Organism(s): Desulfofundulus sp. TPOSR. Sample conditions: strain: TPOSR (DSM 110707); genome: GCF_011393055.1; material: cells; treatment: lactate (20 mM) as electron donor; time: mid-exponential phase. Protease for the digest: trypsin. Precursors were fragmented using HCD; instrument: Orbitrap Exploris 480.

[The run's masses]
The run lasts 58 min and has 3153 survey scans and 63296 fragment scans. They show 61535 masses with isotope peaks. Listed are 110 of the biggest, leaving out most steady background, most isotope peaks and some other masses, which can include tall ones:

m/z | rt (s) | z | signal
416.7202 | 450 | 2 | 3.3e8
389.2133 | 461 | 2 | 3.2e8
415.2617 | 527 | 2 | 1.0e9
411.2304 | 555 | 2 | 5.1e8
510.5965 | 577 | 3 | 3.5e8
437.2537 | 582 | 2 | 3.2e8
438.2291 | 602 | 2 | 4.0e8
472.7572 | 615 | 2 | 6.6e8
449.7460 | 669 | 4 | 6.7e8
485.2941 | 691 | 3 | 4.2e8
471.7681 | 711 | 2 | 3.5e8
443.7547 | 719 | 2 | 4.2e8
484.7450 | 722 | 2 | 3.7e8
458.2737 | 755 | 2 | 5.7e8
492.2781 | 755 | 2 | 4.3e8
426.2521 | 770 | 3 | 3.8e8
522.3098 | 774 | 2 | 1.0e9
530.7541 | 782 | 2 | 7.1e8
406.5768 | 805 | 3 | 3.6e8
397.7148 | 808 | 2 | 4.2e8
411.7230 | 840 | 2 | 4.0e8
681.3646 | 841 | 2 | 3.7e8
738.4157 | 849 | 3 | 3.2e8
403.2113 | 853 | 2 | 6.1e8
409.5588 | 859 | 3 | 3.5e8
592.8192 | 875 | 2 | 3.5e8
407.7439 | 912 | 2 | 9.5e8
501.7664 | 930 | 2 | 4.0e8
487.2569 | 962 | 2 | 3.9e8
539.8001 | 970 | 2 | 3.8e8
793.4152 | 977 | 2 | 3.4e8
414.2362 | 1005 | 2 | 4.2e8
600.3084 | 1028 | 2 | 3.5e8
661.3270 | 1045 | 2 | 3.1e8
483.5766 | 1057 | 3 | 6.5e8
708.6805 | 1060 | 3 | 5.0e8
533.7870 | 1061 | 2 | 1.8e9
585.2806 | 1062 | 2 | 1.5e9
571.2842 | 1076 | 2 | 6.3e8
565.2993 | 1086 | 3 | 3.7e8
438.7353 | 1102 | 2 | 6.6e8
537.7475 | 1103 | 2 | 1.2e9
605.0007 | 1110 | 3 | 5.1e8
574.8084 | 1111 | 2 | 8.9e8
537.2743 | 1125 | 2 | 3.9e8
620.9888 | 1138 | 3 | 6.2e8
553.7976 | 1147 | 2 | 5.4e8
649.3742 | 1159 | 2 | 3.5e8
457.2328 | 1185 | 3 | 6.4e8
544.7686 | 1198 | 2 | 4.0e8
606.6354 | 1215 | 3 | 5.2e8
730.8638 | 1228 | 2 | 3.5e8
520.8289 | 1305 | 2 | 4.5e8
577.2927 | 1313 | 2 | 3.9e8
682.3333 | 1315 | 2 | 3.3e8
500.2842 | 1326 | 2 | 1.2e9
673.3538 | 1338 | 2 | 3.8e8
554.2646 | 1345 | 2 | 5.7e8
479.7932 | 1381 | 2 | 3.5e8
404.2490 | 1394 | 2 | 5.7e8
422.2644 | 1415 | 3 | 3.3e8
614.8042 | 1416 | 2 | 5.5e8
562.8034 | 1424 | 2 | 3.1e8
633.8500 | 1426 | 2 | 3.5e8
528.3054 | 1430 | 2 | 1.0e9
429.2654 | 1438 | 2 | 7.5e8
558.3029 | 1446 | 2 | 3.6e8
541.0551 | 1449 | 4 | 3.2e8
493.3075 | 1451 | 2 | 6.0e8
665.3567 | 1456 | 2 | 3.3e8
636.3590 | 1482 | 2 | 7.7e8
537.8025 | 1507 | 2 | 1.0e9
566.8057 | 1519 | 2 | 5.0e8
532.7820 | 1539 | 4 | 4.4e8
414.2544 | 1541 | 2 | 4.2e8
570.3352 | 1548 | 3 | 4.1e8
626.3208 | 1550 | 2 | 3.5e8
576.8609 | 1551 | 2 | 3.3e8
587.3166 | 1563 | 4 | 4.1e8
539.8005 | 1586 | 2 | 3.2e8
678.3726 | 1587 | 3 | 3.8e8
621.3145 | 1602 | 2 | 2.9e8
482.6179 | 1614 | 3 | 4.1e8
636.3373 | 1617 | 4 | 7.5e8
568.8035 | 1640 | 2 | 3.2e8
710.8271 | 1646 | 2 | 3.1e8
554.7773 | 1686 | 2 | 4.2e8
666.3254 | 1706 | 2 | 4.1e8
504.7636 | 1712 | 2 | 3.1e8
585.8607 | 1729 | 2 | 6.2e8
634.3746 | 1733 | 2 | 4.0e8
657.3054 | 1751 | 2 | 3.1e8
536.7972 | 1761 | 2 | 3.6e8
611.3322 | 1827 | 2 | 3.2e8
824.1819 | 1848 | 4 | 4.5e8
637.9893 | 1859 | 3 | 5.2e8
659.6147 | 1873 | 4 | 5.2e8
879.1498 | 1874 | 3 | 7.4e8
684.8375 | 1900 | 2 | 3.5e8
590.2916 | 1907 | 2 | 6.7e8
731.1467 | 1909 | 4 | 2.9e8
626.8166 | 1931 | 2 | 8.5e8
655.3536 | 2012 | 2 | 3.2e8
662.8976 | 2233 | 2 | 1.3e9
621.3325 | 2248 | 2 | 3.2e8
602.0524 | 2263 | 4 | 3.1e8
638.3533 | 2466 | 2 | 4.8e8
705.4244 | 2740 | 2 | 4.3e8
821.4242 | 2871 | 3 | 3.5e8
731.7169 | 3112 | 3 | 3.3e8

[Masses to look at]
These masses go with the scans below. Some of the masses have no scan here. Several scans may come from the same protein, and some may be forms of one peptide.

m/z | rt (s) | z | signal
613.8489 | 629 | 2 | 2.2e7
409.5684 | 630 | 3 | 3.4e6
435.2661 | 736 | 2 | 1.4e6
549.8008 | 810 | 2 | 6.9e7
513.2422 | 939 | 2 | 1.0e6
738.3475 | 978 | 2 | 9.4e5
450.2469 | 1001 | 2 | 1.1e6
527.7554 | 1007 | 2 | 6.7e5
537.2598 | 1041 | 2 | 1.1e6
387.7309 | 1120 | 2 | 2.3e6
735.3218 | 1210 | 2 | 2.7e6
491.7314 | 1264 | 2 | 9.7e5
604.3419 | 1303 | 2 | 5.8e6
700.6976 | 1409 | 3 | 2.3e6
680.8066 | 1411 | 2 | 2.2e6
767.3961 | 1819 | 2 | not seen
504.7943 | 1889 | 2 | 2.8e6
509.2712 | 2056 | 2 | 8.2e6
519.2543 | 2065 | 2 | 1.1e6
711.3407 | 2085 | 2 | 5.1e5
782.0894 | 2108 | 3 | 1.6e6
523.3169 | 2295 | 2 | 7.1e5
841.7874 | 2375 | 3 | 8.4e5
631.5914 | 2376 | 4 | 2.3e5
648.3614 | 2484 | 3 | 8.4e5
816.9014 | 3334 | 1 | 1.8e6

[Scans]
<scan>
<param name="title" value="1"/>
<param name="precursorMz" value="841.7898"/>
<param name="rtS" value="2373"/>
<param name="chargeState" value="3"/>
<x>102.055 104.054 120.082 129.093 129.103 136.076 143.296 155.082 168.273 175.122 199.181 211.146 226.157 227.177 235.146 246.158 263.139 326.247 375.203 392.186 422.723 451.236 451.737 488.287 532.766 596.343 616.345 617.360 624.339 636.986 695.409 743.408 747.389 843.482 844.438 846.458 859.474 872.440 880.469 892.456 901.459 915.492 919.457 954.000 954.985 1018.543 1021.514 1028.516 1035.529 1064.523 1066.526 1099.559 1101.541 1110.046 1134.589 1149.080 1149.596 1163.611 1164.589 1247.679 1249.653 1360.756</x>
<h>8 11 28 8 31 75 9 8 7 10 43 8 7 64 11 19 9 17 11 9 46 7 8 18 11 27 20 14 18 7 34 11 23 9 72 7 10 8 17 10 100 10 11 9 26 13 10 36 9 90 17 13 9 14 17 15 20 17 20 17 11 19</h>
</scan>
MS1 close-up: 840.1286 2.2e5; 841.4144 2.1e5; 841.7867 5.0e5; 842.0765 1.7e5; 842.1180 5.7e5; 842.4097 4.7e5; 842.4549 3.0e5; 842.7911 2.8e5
First choice: LLVYEFPKQELVYGPMQIEAR
How sure: very high
Annotation: 175.122 is y1; 246.158 is y2; 375.203 is y3; 488.287 is y4; 616.345 is y5; 747.389 is y6; 844.438 is y7; 422.723 is y7 2+; 901.459 is y8; 451.236 is y8 2+; 1064.523 is y9; 532.766 is y9 2+; 1163.611 is y10; 1099.559 is y18 2+; 1149.080 is y19 2+; 227.177 is b2; 326.247 is b3; 1247.679 is b10; 624.339 is b10 2+; 1360.756 is b11; 1018.543 is b17 2+; 880.469 is b15-NH3 2+; 199.181 is a2; 155.082 is int(GP); 226.157 is int(PK); 235.146 is int(VY-CO); 263.139 is int(VY); 392.186 is int(VYE); 596.343 is int(PKQEL); 695.409 is int(PKQELV); 102.055 is imm E; 104.054 is imm M; 120.082 is imm F; 136.076 is imm Y; 451.737 is y8 2+ isotope

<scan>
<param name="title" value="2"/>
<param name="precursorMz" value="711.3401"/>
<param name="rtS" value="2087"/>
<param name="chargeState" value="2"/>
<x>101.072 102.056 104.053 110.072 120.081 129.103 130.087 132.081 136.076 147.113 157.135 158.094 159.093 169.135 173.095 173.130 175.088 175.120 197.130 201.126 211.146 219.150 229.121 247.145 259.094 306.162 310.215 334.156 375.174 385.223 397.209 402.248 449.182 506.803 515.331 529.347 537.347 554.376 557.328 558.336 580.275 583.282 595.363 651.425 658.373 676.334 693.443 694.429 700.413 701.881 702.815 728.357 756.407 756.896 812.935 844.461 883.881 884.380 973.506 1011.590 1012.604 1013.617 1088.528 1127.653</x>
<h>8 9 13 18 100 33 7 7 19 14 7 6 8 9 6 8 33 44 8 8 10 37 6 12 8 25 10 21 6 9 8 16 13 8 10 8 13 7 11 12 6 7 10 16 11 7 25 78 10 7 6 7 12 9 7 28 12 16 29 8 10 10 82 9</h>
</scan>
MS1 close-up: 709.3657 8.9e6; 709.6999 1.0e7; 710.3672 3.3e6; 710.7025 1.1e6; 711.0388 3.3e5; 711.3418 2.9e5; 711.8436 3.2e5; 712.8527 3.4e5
First choice: FWDEGEELAGLR
How sure: moderate
Annotation: 175.120 is y1; 529.347 is y5; 844.461 is y8; 973.506 is y9; 1088.528 is y10; 334.156 is b2; 449.182 is b3; 158.094 is y1-NH3; 306.162 is a2; 702.815 is precursor-NH3 2+; 102.056 is imm E; 120.081 is imm F; 159.093 is imm W

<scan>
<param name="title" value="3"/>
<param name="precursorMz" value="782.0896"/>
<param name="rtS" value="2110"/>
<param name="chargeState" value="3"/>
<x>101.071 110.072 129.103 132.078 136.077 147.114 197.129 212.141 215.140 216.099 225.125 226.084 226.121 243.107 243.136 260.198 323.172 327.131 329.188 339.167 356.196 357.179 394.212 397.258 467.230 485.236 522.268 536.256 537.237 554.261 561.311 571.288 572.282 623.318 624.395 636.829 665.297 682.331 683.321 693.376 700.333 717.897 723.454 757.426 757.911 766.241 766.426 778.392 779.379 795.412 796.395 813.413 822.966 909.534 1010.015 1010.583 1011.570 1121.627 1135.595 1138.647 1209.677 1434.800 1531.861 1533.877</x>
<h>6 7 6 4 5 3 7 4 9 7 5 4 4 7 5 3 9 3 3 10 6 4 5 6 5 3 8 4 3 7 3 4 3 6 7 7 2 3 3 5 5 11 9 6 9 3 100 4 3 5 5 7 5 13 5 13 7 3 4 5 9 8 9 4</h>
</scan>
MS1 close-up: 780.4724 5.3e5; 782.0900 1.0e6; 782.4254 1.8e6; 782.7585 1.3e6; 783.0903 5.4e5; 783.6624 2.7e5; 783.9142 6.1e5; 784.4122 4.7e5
First choice: ELNQSQLPPQAQTWVNLHLK
How sure: very high
Annotation: 147.114 is y1; 260.198 is y2; 397.258 is y3; 624.395 is y5; 723.454 is y6; 909.534 is y7; 1010.583 is y8; 1138.647 is y9; 1209.677 is y10; 1434.800 is y12; 717.897 is y12 2+; 1531.861 is y13; 766.426 is y13 2+; 822.966 is y14 2+; 243.136 is b2; 357.179 is b3; 485.236 is b4; 572.282 is b5; 700.333 is b6; 813.413 is b7; 1135.595 is b10; 129.103 is y1-H2O; 1121.627 is y9-NH3; 561.311 is y9-NH3 2+; 757.426 is y13-H2O 2+; 757.911 is y13-NH3 2+; 225.125 is b2-H2O; 339.167 is b3-H2O; 467.230 is b4-H2O; 554.261 is b5-H2O; 682.331 is b6-H2O; 795.412 is b7-H2O; 796.395 is b7-NH3; 215.140 is a2; 329.188 is a3; 216.099 is int(QS); 226.121 is int(PQ); 323.172 is int(PPQ); 356.196 is int(LNQ); 394.212 is int(PPQA); 522.268 is int(PPQAQ); 623.318 is int(PPQAQT); 101.071 is imm Q; 110.072 is imm H

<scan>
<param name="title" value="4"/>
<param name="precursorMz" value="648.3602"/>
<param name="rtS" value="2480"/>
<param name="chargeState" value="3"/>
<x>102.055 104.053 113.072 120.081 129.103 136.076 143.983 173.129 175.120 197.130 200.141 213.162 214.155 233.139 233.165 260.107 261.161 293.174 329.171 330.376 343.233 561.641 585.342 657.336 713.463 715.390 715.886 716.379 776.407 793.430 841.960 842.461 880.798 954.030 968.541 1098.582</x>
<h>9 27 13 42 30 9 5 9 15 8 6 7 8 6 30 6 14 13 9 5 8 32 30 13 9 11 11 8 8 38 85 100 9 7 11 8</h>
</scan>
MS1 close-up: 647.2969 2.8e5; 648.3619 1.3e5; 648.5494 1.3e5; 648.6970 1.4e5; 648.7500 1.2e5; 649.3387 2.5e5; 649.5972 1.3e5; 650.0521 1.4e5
First choice: IFPGVFRPLAEMPEALR
How sure: high
Annotation: 175.120 is y1; 585.342 is y5; 293.174 is y5 2+; 716.379 is y6; 715.390 is y12 2+; 793.430 is y14 2+; 841.960 is y15 2+; 561.641 is y15 3+; 261.161 is b2; 233.165 is a2; 102.055 is imm E; 104.053 is imm M; 120.081 is imm F; 715.886 is y12 2+ isotope; 842.461 is y15 2+ isotope

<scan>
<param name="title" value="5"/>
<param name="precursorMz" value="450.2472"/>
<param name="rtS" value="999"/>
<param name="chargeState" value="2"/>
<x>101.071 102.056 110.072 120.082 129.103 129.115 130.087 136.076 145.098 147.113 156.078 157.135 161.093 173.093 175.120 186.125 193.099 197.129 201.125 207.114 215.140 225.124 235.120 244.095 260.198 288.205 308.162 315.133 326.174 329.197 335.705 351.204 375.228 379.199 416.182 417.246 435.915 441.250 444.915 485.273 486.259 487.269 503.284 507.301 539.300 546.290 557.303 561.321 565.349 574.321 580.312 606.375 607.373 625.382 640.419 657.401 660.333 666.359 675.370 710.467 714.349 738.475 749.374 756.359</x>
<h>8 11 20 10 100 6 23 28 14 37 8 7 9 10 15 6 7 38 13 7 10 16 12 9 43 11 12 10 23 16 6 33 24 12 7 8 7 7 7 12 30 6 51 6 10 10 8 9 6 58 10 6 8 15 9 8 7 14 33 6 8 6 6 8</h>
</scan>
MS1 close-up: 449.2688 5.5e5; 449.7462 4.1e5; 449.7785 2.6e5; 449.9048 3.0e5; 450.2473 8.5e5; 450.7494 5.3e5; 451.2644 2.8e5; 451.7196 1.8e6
First choice: (pyro)-ELTAQDLK
How sure: moderate
Annotation: 147.113 is y1; 260.198 is y2; 375.228 is y3; 503.284 is y4; 574.321 is y5; 675.370 is y6; 225.124 is b2; 326.174 is b3; 129.103 is y1-H2O; 130.087 is y1-NH3; 485.273 is y4-H2O; 486.259 is y4-NH3; 207.114 is b2-H2O; 308.162 is b3-H2O; 379.199 is b4-H2O; 197.129 is a2; 145.098 is int(TA-CO); 173.093 is int(TA); 215.140 is int(LT); 244.095 is int(QD); 315.133 is int(AQD); 416.182 is int(TAQD); 101.071 is imm Q; 102.056 is imm E

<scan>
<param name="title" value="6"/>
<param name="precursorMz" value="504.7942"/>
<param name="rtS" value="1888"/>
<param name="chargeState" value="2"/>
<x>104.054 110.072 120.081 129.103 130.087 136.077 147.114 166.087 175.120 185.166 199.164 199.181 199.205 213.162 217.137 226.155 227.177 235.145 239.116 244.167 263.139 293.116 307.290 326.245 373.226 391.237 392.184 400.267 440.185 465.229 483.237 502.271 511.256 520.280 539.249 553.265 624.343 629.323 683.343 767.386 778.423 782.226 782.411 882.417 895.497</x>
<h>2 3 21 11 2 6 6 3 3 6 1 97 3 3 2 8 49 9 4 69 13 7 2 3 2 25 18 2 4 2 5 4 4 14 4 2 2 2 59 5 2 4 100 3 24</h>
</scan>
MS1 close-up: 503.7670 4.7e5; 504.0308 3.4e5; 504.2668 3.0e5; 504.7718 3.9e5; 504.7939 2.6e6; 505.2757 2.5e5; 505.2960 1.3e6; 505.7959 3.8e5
First choice: LLVYEFPK
How sure: very high
Annotation: 147.114 is y1; 244.167 is y2; 391.237 is y3; 520.280 is y4; 683.343 is y5; 782.411 is y6; 895.497 is y7; 227.177 is b2; 326.245 is b3; 129.103 is y1-H2O; 130.087 is y1-NH3; 226.155 is y2-H2O; 373.226 is y3-H2O; 502.271 is y4-H2O; 199.181 is a2; 185.166 is int(LV-CO); 213.162 is int(LV); 235.145 is int(VY-CO); 263.139 is int(VY); 293.116 is int(YE); 392.184 is int(VYE); 440.185 is int(YEF); 539.249 is int(VYEF); 120.081 is imm F; 136.077 is imm Y

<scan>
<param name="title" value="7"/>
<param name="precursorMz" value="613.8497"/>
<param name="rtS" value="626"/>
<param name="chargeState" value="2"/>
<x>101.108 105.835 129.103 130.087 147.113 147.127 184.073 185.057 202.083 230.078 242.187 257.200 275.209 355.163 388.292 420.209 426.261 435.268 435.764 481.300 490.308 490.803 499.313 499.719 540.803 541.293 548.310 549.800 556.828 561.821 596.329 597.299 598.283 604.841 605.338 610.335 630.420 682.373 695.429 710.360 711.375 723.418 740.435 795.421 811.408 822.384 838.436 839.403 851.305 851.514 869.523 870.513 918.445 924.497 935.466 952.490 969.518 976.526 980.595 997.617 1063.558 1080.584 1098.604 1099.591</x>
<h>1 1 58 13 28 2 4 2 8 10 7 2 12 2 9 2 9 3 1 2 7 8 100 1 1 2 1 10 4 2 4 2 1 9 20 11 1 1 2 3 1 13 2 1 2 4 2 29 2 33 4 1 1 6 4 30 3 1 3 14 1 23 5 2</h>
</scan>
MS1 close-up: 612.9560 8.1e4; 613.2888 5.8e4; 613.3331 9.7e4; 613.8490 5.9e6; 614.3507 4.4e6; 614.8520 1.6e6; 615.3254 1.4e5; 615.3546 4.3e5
First choice: NDPNRIELKK
How sure: very high
Annotation: 147.113 is y1; 275.209 is y2; 388.292 is y3; 630.420 is y5; 997.617 is y8; 499.313 is y8 2+; 556.828 is y9 2+; 230.078 is b2; 710.360 is b6; 839.403 is b7; 420.209 is b7 2+; 952.490 is b8; 1080.584 is b9; 129.103 is y1-H2O; 130.087 is y1-NH3; 257.200 is y2-H2O; 980.595 is y8-NH3; 490.308 is y8-H2O 2+; 490.803 is y8-NH3 2+; 548.310 is y9-NH3 2+; 822.384 is b7-NH3; 935.466 is b8-NH3; 1063.558 is b9-NH3; 202.083 is a2; 811.408 is a7; 924.497 is a8; 604.841 is precursor-H2O 2+; 605.338 is precursor-NH3 2+; 242.187 is int(LK); 610.335 is int(PNRIE); 723.418 is int(PNRIEL); 101.108 is imm K

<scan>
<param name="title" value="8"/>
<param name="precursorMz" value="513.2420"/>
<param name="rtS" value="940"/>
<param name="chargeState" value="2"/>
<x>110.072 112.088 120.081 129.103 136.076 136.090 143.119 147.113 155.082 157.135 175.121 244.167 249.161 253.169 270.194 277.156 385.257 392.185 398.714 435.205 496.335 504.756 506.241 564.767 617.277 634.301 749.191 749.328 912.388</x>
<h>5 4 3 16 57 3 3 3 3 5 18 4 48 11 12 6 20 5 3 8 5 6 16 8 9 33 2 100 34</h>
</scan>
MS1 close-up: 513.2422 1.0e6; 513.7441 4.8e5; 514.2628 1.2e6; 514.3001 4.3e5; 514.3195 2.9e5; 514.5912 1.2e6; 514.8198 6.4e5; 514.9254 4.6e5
First choice: LYDQAMER
How sure: very high
Annotation: 175.121 is y1; 435.205 is y3; 506.241 is y4; 634.301 is y5; 749.328 is y6; 912.388 is y7; 277.156 is b2; 392.185 is b3; 617.277 is y5-NH3; 249.161 is a2; 112.088 is imm R-NH3; 136.076 is imm Y

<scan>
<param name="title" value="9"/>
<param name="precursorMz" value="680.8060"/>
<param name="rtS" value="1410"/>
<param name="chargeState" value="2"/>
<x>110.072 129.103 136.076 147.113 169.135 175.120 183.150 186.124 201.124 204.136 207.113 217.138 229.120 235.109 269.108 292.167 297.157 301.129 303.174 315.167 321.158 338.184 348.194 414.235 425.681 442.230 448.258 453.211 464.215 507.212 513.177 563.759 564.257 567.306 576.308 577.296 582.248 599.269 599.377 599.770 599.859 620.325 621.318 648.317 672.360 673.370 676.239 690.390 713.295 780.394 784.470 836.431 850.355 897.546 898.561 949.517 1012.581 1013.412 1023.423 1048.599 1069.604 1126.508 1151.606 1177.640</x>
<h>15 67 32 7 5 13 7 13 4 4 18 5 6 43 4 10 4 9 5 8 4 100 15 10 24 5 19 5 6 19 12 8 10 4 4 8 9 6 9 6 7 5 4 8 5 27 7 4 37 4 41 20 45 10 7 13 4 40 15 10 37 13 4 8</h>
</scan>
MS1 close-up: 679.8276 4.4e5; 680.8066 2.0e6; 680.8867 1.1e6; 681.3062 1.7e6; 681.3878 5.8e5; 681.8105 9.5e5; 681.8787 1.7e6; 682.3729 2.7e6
First choice: YAIYHMEDYR
How sure: very high
Annotation: 175.120 is y1; 338.184 is y2; 453.211 is y3; 582.248 is y4; 713.295 is y5; 850.355 is y6; 425.681 is y6 2+; 1013.412 is y7; 507.212 is y7 2+; 1126.508 is y8; 563.759 is y8 2+; 599.269 is y9 2+; 235.109 is b2; 348.194 is b3; 648.317 is b5; 1023.423 is b8; 321.158 is y2-NH3; 207.113 is a2; 620.325 is a5; 269.108 is int(HM); 301.129 is int(YH); 513.177 is int(HMED); 110.072 is imm H; 136.076 is imm Y; 564.257 is y8 2+ isotope; 599.770 is y9 2+ isotope

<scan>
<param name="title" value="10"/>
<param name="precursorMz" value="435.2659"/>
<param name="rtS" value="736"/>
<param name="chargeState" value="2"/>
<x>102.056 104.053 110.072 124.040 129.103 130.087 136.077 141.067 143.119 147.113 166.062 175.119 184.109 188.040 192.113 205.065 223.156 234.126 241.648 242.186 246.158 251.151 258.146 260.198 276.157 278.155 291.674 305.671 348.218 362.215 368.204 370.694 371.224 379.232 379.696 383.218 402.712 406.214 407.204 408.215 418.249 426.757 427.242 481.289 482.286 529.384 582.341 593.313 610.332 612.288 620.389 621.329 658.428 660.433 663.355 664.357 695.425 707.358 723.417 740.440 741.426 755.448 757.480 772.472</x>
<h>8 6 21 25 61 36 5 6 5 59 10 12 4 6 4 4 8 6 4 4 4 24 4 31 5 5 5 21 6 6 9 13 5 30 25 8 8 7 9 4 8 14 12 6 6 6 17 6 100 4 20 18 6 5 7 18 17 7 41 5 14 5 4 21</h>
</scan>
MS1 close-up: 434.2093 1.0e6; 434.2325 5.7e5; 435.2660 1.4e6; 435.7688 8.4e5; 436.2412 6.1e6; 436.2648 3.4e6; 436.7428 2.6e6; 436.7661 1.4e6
First choice: PNRIELK
How sure: very high
Annotation: 147.113 is y1; 260.198 is y2; 658.428 is y5; 772.472 is y6; 368.204 is b3; 481.289 is b4; 610.332 is b5; 305.671 is b5 2+; 723.417 is b6; 362.215 is b6 2+; 129.103 is y1-H2O; 130.087 is y1-NH3; 242.186 is y2-H2O; 755.448 is y6-NH3; 184.109 is a2; 582.341 is a5; 695.425 is a6; 426.757 is precursor-NH3 2+; 102.056 is imm E

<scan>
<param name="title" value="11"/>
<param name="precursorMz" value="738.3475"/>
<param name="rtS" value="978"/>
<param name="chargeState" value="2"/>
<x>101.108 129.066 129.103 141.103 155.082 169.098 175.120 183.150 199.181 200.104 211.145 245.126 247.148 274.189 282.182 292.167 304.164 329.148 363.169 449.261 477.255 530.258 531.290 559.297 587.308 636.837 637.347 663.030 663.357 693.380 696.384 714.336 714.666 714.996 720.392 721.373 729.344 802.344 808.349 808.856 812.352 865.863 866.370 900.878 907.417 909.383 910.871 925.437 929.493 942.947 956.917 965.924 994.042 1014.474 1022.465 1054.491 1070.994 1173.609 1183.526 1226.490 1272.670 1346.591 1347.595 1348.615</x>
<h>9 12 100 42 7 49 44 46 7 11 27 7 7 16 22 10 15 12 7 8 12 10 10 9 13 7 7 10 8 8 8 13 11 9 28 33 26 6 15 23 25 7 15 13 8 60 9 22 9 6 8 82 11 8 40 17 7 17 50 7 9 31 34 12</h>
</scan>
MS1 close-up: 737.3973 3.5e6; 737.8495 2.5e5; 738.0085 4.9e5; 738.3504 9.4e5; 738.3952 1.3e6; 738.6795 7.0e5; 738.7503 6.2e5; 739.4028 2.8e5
First choice: KYAVYHMEDYR at M+1
How sure: low
Annotation: 175.120 is y1; 1183.526 is y9; 1346.591 is y10; 292.167 is b2; 304.164 is b5-H2O 2+; 101.108 is a1; 1347.595 is y10 isotope

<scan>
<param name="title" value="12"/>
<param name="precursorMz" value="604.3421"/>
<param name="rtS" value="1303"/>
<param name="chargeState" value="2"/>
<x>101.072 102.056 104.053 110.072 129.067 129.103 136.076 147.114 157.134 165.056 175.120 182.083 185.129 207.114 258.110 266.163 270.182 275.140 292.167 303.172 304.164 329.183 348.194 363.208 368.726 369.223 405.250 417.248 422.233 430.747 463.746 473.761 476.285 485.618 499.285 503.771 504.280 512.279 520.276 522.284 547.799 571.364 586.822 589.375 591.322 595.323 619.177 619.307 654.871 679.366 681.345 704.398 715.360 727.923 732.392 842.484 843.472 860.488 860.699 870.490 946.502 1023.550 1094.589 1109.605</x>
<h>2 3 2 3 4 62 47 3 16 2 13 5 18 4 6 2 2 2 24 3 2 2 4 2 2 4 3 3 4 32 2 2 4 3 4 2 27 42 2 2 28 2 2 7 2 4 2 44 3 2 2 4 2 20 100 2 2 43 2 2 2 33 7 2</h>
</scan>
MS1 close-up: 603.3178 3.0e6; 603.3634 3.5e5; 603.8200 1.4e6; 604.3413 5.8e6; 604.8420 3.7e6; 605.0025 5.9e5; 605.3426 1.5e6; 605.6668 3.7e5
First choice: LAYKLDSIER
How sure: very high
Annotation: 175.120 is y1; 304.164 is y2; 417.248 is y3; 504.280 is y4; 619.307 is y5; 732.392 is y6; 860.488 is y7; 430.747 is y7 2+; 1023.550 is y8; 512.279 is y8 2+; 1094.589 is y9; 547.799 is y9 2+; 185.129 is b2; 348.194 is b3; 476.285 is b4; 589.375 is b5; 704.398 is b6; 715.360 is y6-NH3; 842.484 is y7-H2O; 422.233 is y7-NH3 2+; 503.771 is y8-NH3 2+; 571.364 is b5-H2O; 157.134 is a2; 292.167 is int(YK); 405.250 is int(YKL); 520.276 is int(YKLD); 102.056 is imm E; 136.076 is imm Y

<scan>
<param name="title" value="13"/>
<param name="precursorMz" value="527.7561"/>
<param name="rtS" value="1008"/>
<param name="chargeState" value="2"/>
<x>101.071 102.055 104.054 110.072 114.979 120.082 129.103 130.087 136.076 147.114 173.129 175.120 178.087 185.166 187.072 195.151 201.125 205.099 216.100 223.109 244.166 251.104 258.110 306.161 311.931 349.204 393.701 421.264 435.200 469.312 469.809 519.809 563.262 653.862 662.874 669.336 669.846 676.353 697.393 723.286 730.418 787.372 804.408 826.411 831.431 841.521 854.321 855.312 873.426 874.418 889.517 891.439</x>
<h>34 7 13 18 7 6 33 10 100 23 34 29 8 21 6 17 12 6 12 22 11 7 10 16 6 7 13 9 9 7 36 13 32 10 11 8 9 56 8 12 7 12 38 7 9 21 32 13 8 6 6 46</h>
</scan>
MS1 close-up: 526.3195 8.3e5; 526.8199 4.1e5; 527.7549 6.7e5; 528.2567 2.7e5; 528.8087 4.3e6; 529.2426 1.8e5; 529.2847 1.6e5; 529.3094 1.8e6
First choice: YSQLQEMR
How sure: very high
Annotation: 175.120 is y1; 306.161 is y2; 435.200 is y3; 563.262 is y4; 676.353 is y5; 804.408 is y6; 891.439 is y7; 251.104 is b2; 393.701 is y6-H2O 2+; 873.426 is y7-H2O; 874.418 is y7-NH3; 223.109 is a2; 216.100 is int(SQ); 258.110 is int(QE); 101.071 is imm Q; 102.055 is imm E; 104.054 is imm M; 136.076 is imm Y

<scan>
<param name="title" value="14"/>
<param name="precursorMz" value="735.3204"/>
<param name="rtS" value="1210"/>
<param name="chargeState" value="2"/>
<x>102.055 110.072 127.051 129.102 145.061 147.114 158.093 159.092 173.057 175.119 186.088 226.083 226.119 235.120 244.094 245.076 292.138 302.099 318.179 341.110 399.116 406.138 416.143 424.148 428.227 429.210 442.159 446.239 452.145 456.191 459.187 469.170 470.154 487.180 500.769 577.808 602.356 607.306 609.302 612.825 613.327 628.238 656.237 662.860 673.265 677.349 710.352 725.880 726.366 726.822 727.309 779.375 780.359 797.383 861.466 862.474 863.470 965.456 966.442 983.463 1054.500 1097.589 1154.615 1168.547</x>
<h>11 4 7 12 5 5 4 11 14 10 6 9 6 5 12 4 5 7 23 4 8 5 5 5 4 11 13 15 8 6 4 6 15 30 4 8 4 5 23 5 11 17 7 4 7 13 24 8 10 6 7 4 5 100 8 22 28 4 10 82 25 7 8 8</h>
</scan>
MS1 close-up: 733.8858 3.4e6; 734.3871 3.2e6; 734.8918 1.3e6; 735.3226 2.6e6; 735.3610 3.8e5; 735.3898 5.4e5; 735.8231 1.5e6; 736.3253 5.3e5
First choice: GDENAWSTYQGNK
How sure: very high
Annotation: 147.114 is y1; 318.179 is y3; 446.239 is y4; 609.302 is y5; 710.352 is y6; 797.383 is y7; 983.463 is y8; 1054.500 is y9; 1168.547 is y10; 173.057 is b2; 302.099 is b3; 416.143 is b4; 487.180 is b5; 673.265 is b6; 129.102 is y1-H2O; 428.227 is y4-H2O; 429.210 is y4-NH3; 779.375 is y7-H2O; 780.359 is y7-NH3; 965.456 is y8-H2O; 966.442 is y8-NH3; 399.116 is b4-NH3; 469.170 is b5-H2O; 470.154 is b5-NH3; 656.237 is b6-NH3; 145.061 is a2; 459.187 is a5; 158.093 is int(NA-CO); 186.088 is int(NA); 226.083 is int(EN-H2O); 244.094 is int(EN); 245.076 is int(DE); 102.055 is imm E; 159.092 is imm W

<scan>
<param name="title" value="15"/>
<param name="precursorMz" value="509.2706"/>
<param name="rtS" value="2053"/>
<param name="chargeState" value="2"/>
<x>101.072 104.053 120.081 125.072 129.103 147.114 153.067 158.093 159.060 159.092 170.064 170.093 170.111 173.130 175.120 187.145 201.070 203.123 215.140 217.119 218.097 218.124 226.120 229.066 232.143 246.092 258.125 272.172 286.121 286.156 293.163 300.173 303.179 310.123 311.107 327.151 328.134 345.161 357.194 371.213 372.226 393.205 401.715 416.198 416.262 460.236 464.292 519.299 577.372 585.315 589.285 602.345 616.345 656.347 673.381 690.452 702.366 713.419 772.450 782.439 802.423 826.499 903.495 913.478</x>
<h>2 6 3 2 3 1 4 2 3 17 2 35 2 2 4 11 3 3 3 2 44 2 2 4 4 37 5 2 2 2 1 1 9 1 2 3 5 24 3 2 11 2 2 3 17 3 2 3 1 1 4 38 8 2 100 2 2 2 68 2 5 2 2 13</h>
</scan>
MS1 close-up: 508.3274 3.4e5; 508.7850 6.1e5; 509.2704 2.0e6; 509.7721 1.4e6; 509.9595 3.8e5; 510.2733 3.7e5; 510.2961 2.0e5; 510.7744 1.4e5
First choice: NMVAWLAGR
How sure: very high
Annotation: 175.120 is y1; 232.143 is y2; 303.179 is y3; 416.262 is y4; 602.345 is y5; 673.381 is y6; 772.450 is y7; 903.495 is y8; 246.092 is b2; 345.161 is b3; 416.198 is b4; 158.093 is y1-NH3; 585.315 is y5-NH3; 293.163 is y5-NH3 2+; 229.066 is b2-NH3; 327.151 is b3-H2O; 328.134 is b3-NH3; 218.097 is a2; 258.125 is int(AW); 300.173 is int(WL); 357.194 is int(VAW); 371.213 is int(AWL); 104.053 is imm M; 159.092 is imm W

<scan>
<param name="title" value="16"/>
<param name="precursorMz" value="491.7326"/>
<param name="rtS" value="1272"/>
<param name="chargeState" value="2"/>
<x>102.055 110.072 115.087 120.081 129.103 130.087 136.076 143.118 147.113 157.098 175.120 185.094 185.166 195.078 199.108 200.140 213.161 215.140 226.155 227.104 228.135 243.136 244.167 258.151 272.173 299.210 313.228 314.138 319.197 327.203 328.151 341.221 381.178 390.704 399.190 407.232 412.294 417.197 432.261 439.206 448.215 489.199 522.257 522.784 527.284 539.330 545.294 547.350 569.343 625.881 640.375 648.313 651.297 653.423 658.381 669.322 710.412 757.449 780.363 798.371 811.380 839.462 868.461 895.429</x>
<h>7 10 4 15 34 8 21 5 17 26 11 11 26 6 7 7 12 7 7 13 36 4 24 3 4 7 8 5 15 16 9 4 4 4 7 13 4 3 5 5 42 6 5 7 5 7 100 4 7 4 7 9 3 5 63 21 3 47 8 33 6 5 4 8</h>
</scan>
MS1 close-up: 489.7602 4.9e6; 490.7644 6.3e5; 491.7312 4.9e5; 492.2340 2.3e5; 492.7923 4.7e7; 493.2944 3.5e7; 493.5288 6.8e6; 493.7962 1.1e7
First choice: SPEFDYPK
How sure: very high
Annotation: 147.113 is y1; 244.167 is y2; 407.232 is y3; 522.257 is y4; 669.322 is y5; 798.371 is y6; 895.429 is y7; 448.215 is y7 2+; 185.094 is b2; 314.138 is b3; 129.103 is y1-H2O; 130.087 is y1-NH3; 226.155 is y2-H2O; 780.363 is y6-H2O; 439.206 is y7-H2O 2+; 157.098 is a2; 489.199 is int(PEFD); 102.055 is imm E; 120.081 is imm F; 136.076 is imm Y

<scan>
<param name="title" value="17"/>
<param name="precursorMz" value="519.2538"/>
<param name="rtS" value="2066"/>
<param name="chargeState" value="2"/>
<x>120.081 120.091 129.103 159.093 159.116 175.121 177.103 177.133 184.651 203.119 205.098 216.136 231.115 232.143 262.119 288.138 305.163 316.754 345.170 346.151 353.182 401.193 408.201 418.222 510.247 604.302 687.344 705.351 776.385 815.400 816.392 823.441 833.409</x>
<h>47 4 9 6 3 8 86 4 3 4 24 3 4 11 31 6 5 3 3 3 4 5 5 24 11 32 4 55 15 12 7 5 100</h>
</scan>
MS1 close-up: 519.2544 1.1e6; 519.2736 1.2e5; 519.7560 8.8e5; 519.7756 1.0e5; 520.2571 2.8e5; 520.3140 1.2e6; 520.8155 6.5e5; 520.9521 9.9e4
First choice: GFGATWWGR
How sure: very high
Annotation: 175.121 is y1; 232.143 is y2; 418.222 is y3; 604.302 is y4; 705.351 is y5; 353.182 is y5 2+; 776.385 is y6; 833.409 is y7; 205.098 is b2; 262.119 is b3; 401.193 is y3-NH3; 687.344 is y5-H2O; 815.400 is y7-H2O; 816.392 is y7-NH3; 408.201 is y7-H2O 2+; 177.103 is a2; 510.247 is precursor-H2O 2+; 288.138 is int(TW); 120.081 is imm F; 159.093 is imm W

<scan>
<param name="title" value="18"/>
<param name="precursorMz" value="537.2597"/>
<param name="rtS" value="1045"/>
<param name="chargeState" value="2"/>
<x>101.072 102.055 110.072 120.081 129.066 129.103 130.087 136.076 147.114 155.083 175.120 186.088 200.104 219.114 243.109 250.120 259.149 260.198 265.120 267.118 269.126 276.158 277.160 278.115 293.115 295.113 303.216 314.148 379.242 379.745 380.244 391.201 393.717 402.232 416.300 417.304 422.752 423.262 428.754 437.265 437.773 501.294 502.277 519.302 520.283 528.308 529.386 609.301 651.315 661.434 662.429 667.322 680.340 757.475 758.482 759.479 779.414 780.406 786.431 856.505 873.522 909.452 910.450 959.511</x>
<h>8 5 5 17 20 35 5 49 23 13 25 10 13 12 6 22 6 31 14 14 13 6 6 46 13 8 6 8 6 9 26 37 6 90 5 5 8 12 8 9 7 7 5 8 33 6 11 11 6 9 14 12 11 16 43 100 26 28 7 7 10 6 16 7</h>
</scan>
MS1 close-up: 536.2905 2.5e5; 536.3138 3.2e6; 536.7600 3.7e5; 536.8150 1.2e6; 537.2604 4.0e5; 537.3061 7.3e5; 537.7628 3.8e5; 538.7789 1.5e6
First choice: YMVFRDDK
How sure: moderate
Annotation: 147.114 is y1; 680.340 is y5; 779.414 is y6; 910.450 is y7; 295.113 is b2; 129.103 is y1-H2O; 130.087 is y1-NH3; 267.118 is a2; 120.081 is imm F; 136.076 is imm Y

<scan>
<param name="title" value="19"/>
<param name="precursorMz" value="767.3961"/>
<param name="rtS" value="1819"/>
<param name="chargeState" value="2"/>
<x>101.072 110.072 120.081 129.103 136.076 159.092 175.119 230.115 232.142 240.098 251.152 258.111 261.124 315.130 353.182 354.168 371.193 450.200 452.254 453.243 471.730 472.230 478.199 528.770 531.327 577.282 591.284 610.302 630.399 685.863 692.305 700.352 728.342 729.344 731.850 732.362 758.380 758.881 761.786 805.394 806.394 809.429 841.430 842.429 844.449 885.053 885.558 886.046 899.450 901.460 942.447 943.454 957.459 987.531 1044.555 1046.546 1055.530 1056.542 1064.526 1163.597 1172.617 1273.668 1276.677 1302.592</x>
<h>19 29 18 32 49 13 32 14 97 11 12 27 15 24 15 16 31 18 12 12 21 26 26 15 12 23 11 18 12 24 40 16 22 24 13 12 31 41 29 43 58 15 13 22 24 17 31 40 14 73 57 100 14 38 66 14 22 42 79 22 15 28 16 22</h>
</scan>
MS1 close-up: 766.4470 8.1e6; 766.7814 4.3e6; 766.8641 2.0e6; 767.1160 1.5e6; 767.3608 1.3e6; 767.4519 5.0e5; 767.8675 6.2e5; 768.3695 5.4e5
Against scan 1, the neutral mass is about 989.57 Da lighter. Shared peaks include scan 1's y1, y7, y8, y9 and y10. Moved by the same mass: that scan's b10 to 258.111 (b2 here), b11 to 371.193 (b3 here).
First choice: QELVYGPMQIEAR
How sure: very high
Annotation: 175.119 is y1; 844.449 is y7; 901.460 is y8; 1064.526 is y9; 1163.597 is y10; 1276.677 is y11; 258.111 is b2; 371.193 is b3; 240.098 is b2-H2O; 353.182 is b3-H2O; 354.168 is b3-NH3; 452.254 is b4-H2O; 453.243 is b4-NH3; 101.072 is a1; 230.115 is a2; 758.380 is precursor-H2O 2+; 758.881 is precursor-NH3 2+; 136.076 is imm Y

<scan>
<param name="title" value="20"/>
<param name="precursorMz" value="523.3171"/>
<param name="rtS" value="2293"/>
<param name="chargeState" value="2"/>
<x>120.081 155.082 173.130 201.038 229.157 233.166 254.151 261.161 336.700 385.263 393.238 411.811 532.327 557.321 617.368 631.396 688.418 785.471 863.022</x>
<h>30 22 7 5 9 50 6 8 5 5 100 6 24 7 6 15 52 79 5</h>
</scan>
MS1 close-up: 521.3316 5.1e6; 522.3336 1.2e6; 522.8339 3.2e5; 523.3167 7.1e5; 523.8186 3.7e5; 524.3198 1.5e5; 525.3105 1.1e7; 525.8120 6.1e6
First choice: IFPGVFRPL
How sure: very high
Annotation: 229.157 is y2; 532.327 is y4; 631.396 is y5; 688.418 is y6; 785.471 is y7; 393.238 is y7 2+; 261.161 is b2; 233.166 is a2; 155.082 is int(PG); 254.151 is int(PGV); 557.321 is int(PGVFR); 120.081 is imm F

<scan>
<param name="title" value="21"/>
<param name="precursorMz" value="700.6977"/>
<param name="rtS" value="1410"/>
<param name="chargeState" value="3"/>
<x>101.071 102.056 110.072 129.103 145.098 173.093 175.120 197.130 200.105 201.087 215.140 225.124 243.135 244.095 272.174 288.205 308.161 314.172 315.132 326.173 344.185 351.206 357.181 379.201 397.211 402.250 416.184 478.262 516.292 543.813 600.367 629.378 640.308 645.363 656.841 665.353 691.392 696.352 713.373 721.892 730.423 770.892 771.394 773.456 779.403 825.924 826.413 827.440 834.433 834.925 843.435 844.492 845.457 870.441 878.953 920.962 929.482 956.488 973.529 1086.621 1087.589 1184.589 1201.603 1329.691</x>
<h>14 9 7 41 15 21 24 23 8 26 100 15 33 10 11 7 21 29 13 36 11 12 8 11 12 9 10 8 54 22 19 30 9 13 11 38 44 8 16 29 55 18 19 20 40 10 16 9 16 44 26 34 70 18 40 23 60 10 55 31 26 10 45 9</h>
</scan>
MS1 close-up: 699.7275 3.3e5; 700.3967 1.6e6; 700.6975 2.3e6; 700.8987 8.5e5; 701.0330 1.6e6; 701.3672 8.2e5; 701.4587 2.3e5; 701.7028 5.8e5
First choice: ELTAQDLKNNQDTINNIR
How sure: very high
Annotation: 175.120 is y1; 288.205 is y2; 402.250 is y3; 516.292 is y4; 629.378 is y5; 730.423 is y6; 845.457 is y7; 1201.603 is y10; 1329.691 is y11; 665.353 is y11 2+; 721.892 is y12 2+; 779.403 is y13 2+; 843.435 is y14 2+; 878.953 is y15 2+; 929.482 is y16 2+; 243.135 is b2; 344.185 is b3; 771.394 is b7; 827.440 is y7-H2O; 956.488 is y8-NH3; 478.262 is y8-H2O 2+; 1184.589 is y10-NH3; 656.841 is y11-NH3 2+; 713.373 is y12-NH3 2+; 770.892 is y13-NH3 2+; 834.433 is y14-H2O 2+; 834.925 is y14-NH3 2+; 870.441 is y15-NH3 2+; 920.962 is y16-NH3 2+; 225.124 is b2-H2O; 326.173 is b3-H2O; 397.211 is b4-H2O; 640.308 is b6-H2O; 102.056 is a1; 215.140 is a2; 145.098 is int(TA-CO); 173.093 is int(TA); 200.105 is int(AQ); 244.095 is int(QD); 315.132 is int(AQD); 357.181 is int(QDL); 101.071 is imm Q
Probably mixed in: EAILEAKEEVLR/2 at m/z 700.40, with 201.087 is b2; 314.172 is b3; 645.363 is y5; 773.456 is y6; 844.492 is y7; 1086.621 is y9

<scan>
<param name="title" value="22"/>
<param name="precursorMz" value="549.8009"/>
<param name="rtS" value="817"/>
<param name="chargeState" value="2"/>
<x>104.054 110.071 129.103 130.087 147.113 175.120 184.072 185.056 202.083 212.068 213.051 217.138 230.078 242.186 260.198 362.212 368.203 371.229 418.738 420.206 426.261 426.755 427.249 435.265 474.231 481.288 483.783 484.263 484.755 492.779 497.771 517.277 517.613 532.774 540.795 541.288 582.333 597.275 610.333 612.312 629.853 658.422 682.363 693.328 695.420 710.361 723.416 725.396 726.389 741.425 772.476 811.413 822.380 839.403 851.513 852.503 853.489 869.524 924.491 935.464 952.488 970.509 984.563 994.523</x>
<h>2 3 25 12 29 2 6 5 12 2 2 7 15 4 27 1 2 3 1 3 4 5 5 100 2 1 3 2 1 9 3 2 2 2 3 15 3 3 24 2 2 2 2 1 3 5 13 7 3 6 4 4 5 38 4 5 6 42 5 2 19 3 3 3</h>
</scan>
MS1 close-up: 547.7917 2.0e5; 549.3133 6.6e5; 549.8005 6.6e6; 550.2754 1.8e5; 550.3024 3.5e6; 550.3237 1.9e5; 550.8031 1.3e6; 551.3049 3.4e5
Against scan 7, the neutral mass is about 128.10 Da lighter. Shared peaks include that scan's b2, b6, b7, b7 2+, b8 and y1. Shifted by that mass, divided by the ion's charge: that scan's y3 to 260.198 (y2 here), y8 to 869.524 (y7 here), y8 2+ to 435.265 (y7 2+ here), y9 2+ to 492.779 (y8 2+ here).
First choice: NDPNRIELK
How sure: very high
Annotation: 147.113 is y1; 260.198 is y2; 658.422 is y5; 772.476 is y6; 869.524 is y7; 435.265 is y7 2+; 492.779 is y8 2+; 230.078 is b2; 597.275 is b5; 710.361 is b6; 839.403 is b7; 420.206 is b7 2+; 952.488 is b8; 129.103 is y1-H2O; 130.087 is y1-NH3; 242.186 is y2-H2O; 371.229 is y3-H2O; 851.513 is y7-H2O; 852.503 is y7-NH3; 426.261 is y7-H2O 2+; 426.755 is y7-NH3 2+; 484.263 is y8-NH3 2+; 212.068 is b2-H2O; 213.051 is b2-NH3; 693.328 is b6-NH3; 822.380 is b7-NH3; 935.464 is b8-NH3; 202.083 is a2; 682.363 is a6; 811.413 is a7; 924.491 is a8; 540.795 is precursor-H2O 2+; 541.288 is precursor-NH3 2+; 368.203 is int(PNR); 481.288 is int(PNRI); 610.333 is int(PNRIE); 723.416 is int(PNRIEL)

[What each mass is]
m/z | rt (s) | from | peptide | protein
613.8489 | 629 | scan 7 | NDPNRIELKK | rpmG
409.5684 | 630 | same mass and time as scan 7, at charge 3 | NDPNRIELKK | rpmG
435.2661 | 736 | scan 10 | PNRIELK | rpmG
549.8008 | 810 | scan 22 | NDPNRIELK | rpmG
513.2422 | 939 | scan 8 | LYDQAMER | UPF0182 protein SAMN02745219_00897 (A0A1M6DFG6)
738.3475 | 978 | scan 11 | KYAVYHMEDYR at M+1 (only a guess) | a variant or close relative of UPF0182 protein SAMN02745219_00897 (A0A1M6DFG6), if the peptide is right
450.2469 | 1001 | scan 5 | (pyro)-ELTAQDLK (uncertain) | UPF0182 protein SAMN02745219_00897 (A0A1M6DFG6), if the peptide is right
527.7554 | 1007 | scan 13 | YSQLQEMR | UPF0182 protein SAMN02745219_00897 (A0A1M6DFG6)
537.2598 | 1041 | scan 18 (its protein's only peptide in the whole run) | YMVFRDDK (uncertain) | Glutamate 2,3-aminomutase (A0A1M6CJ87), if the peptide is right (rests on one peptide)
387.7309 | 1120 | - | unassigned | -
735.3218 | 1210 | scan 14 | GDENAWSTYQGNK | UPF0182 protein SAMN02745219_00897 (A0A1M6DFG6)
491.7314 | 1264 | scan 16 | SPEFDYPK | UPF0182 protein SAMN02745219_00897 (A0A1M6DFG6)
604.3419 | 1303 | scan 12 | LAYKLDSIER | UPF0182 protein SAMN02745219_00897 (A0A1M6DFG6)
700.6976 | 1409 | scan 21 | ELTAQDLKNNQDTINNIR | UPF0182 protein SAMN02745219_00897 (A0A1M6DFG6)
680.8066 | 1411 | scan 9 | YAIYHMEDYR | UPF0182 protein SAMN02745219_00897 (A0A1M6DFG6)
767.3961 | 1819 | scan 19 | QELVYGPMQIEAR | UPF0182 protein SAMN02745219_00897 (A0A1M6DFG6)
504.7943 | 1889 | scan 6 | LLVYEFPK | UPF0182 protein SAMN02745219_00897 (A0A1M6DFG6)
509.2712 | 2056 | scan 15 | NMVAWLAGR | UPF0182 protein SAMN02745219_00897 (A0A1M6DFG6)
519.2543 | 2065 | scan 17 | GFGATWWGR | Uncharacterized conserved protein, contains Zn finger domain (A0A1M6IPR3)
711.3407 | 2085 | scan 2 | FWDEGEELAGLR (uncertain) | Uncharacterized conserved protein, contains Zn finger domain (A0A1M6IPR3), if the peptide is right
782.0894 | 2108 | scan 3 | ELNQSQLPPQAQTWVNLHLK | UPF0182 protein SAMN02745219_00897 (A0A1M6DFG6)
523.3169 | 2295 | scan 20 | IFPGVFRPL | UPF0182 protein SAMN02745219_00897 (A0A1M6DFG6)
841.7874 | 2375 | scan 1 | LLVYEFPKQELVYGPMQIEAR | UPF0182 protein SAMN02745219_00897 (A0A1M6DFG6)
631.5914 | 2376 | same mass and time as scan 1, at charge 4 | LLVYEFPKQELVYGPMQIEAR | UPF0182 protein SAMN02745219_00897 (A0A1M6DFG6)
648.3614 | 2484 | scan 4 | IFPGVFRPLAEMPEALR | UPF0182 protein SAMN02745219_00897 (A0A1M6DFG6)
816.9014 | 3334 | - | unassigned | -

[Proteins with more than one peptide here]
- Scans 1, 3, 4, 6, 8, 9, 12, 13, 14, 15, 16, 19, 20 and 21: 14 peptides of UPF0182 protein SAMN02745219_00897 (SAMN02745219_00897, A0A1M6DFG6, Desulfofundulus thermosubterraneus). These scans cover residues 330-339, 347-364, 375-382, 410-429, 488-508, 633-649, 666-675, 728-736, 745-765 and 876-883 of its 912 residues. Scans 5 and 11 may belong here too.
- Scans 7, 10 and 22: 3 peptides of Large ribosomal subunit protein bL33 (rpmG, A0A1M6LZV6, Desulfofundulus thermosubterraneus). These scans cover residues 25-34 of its 49 residues.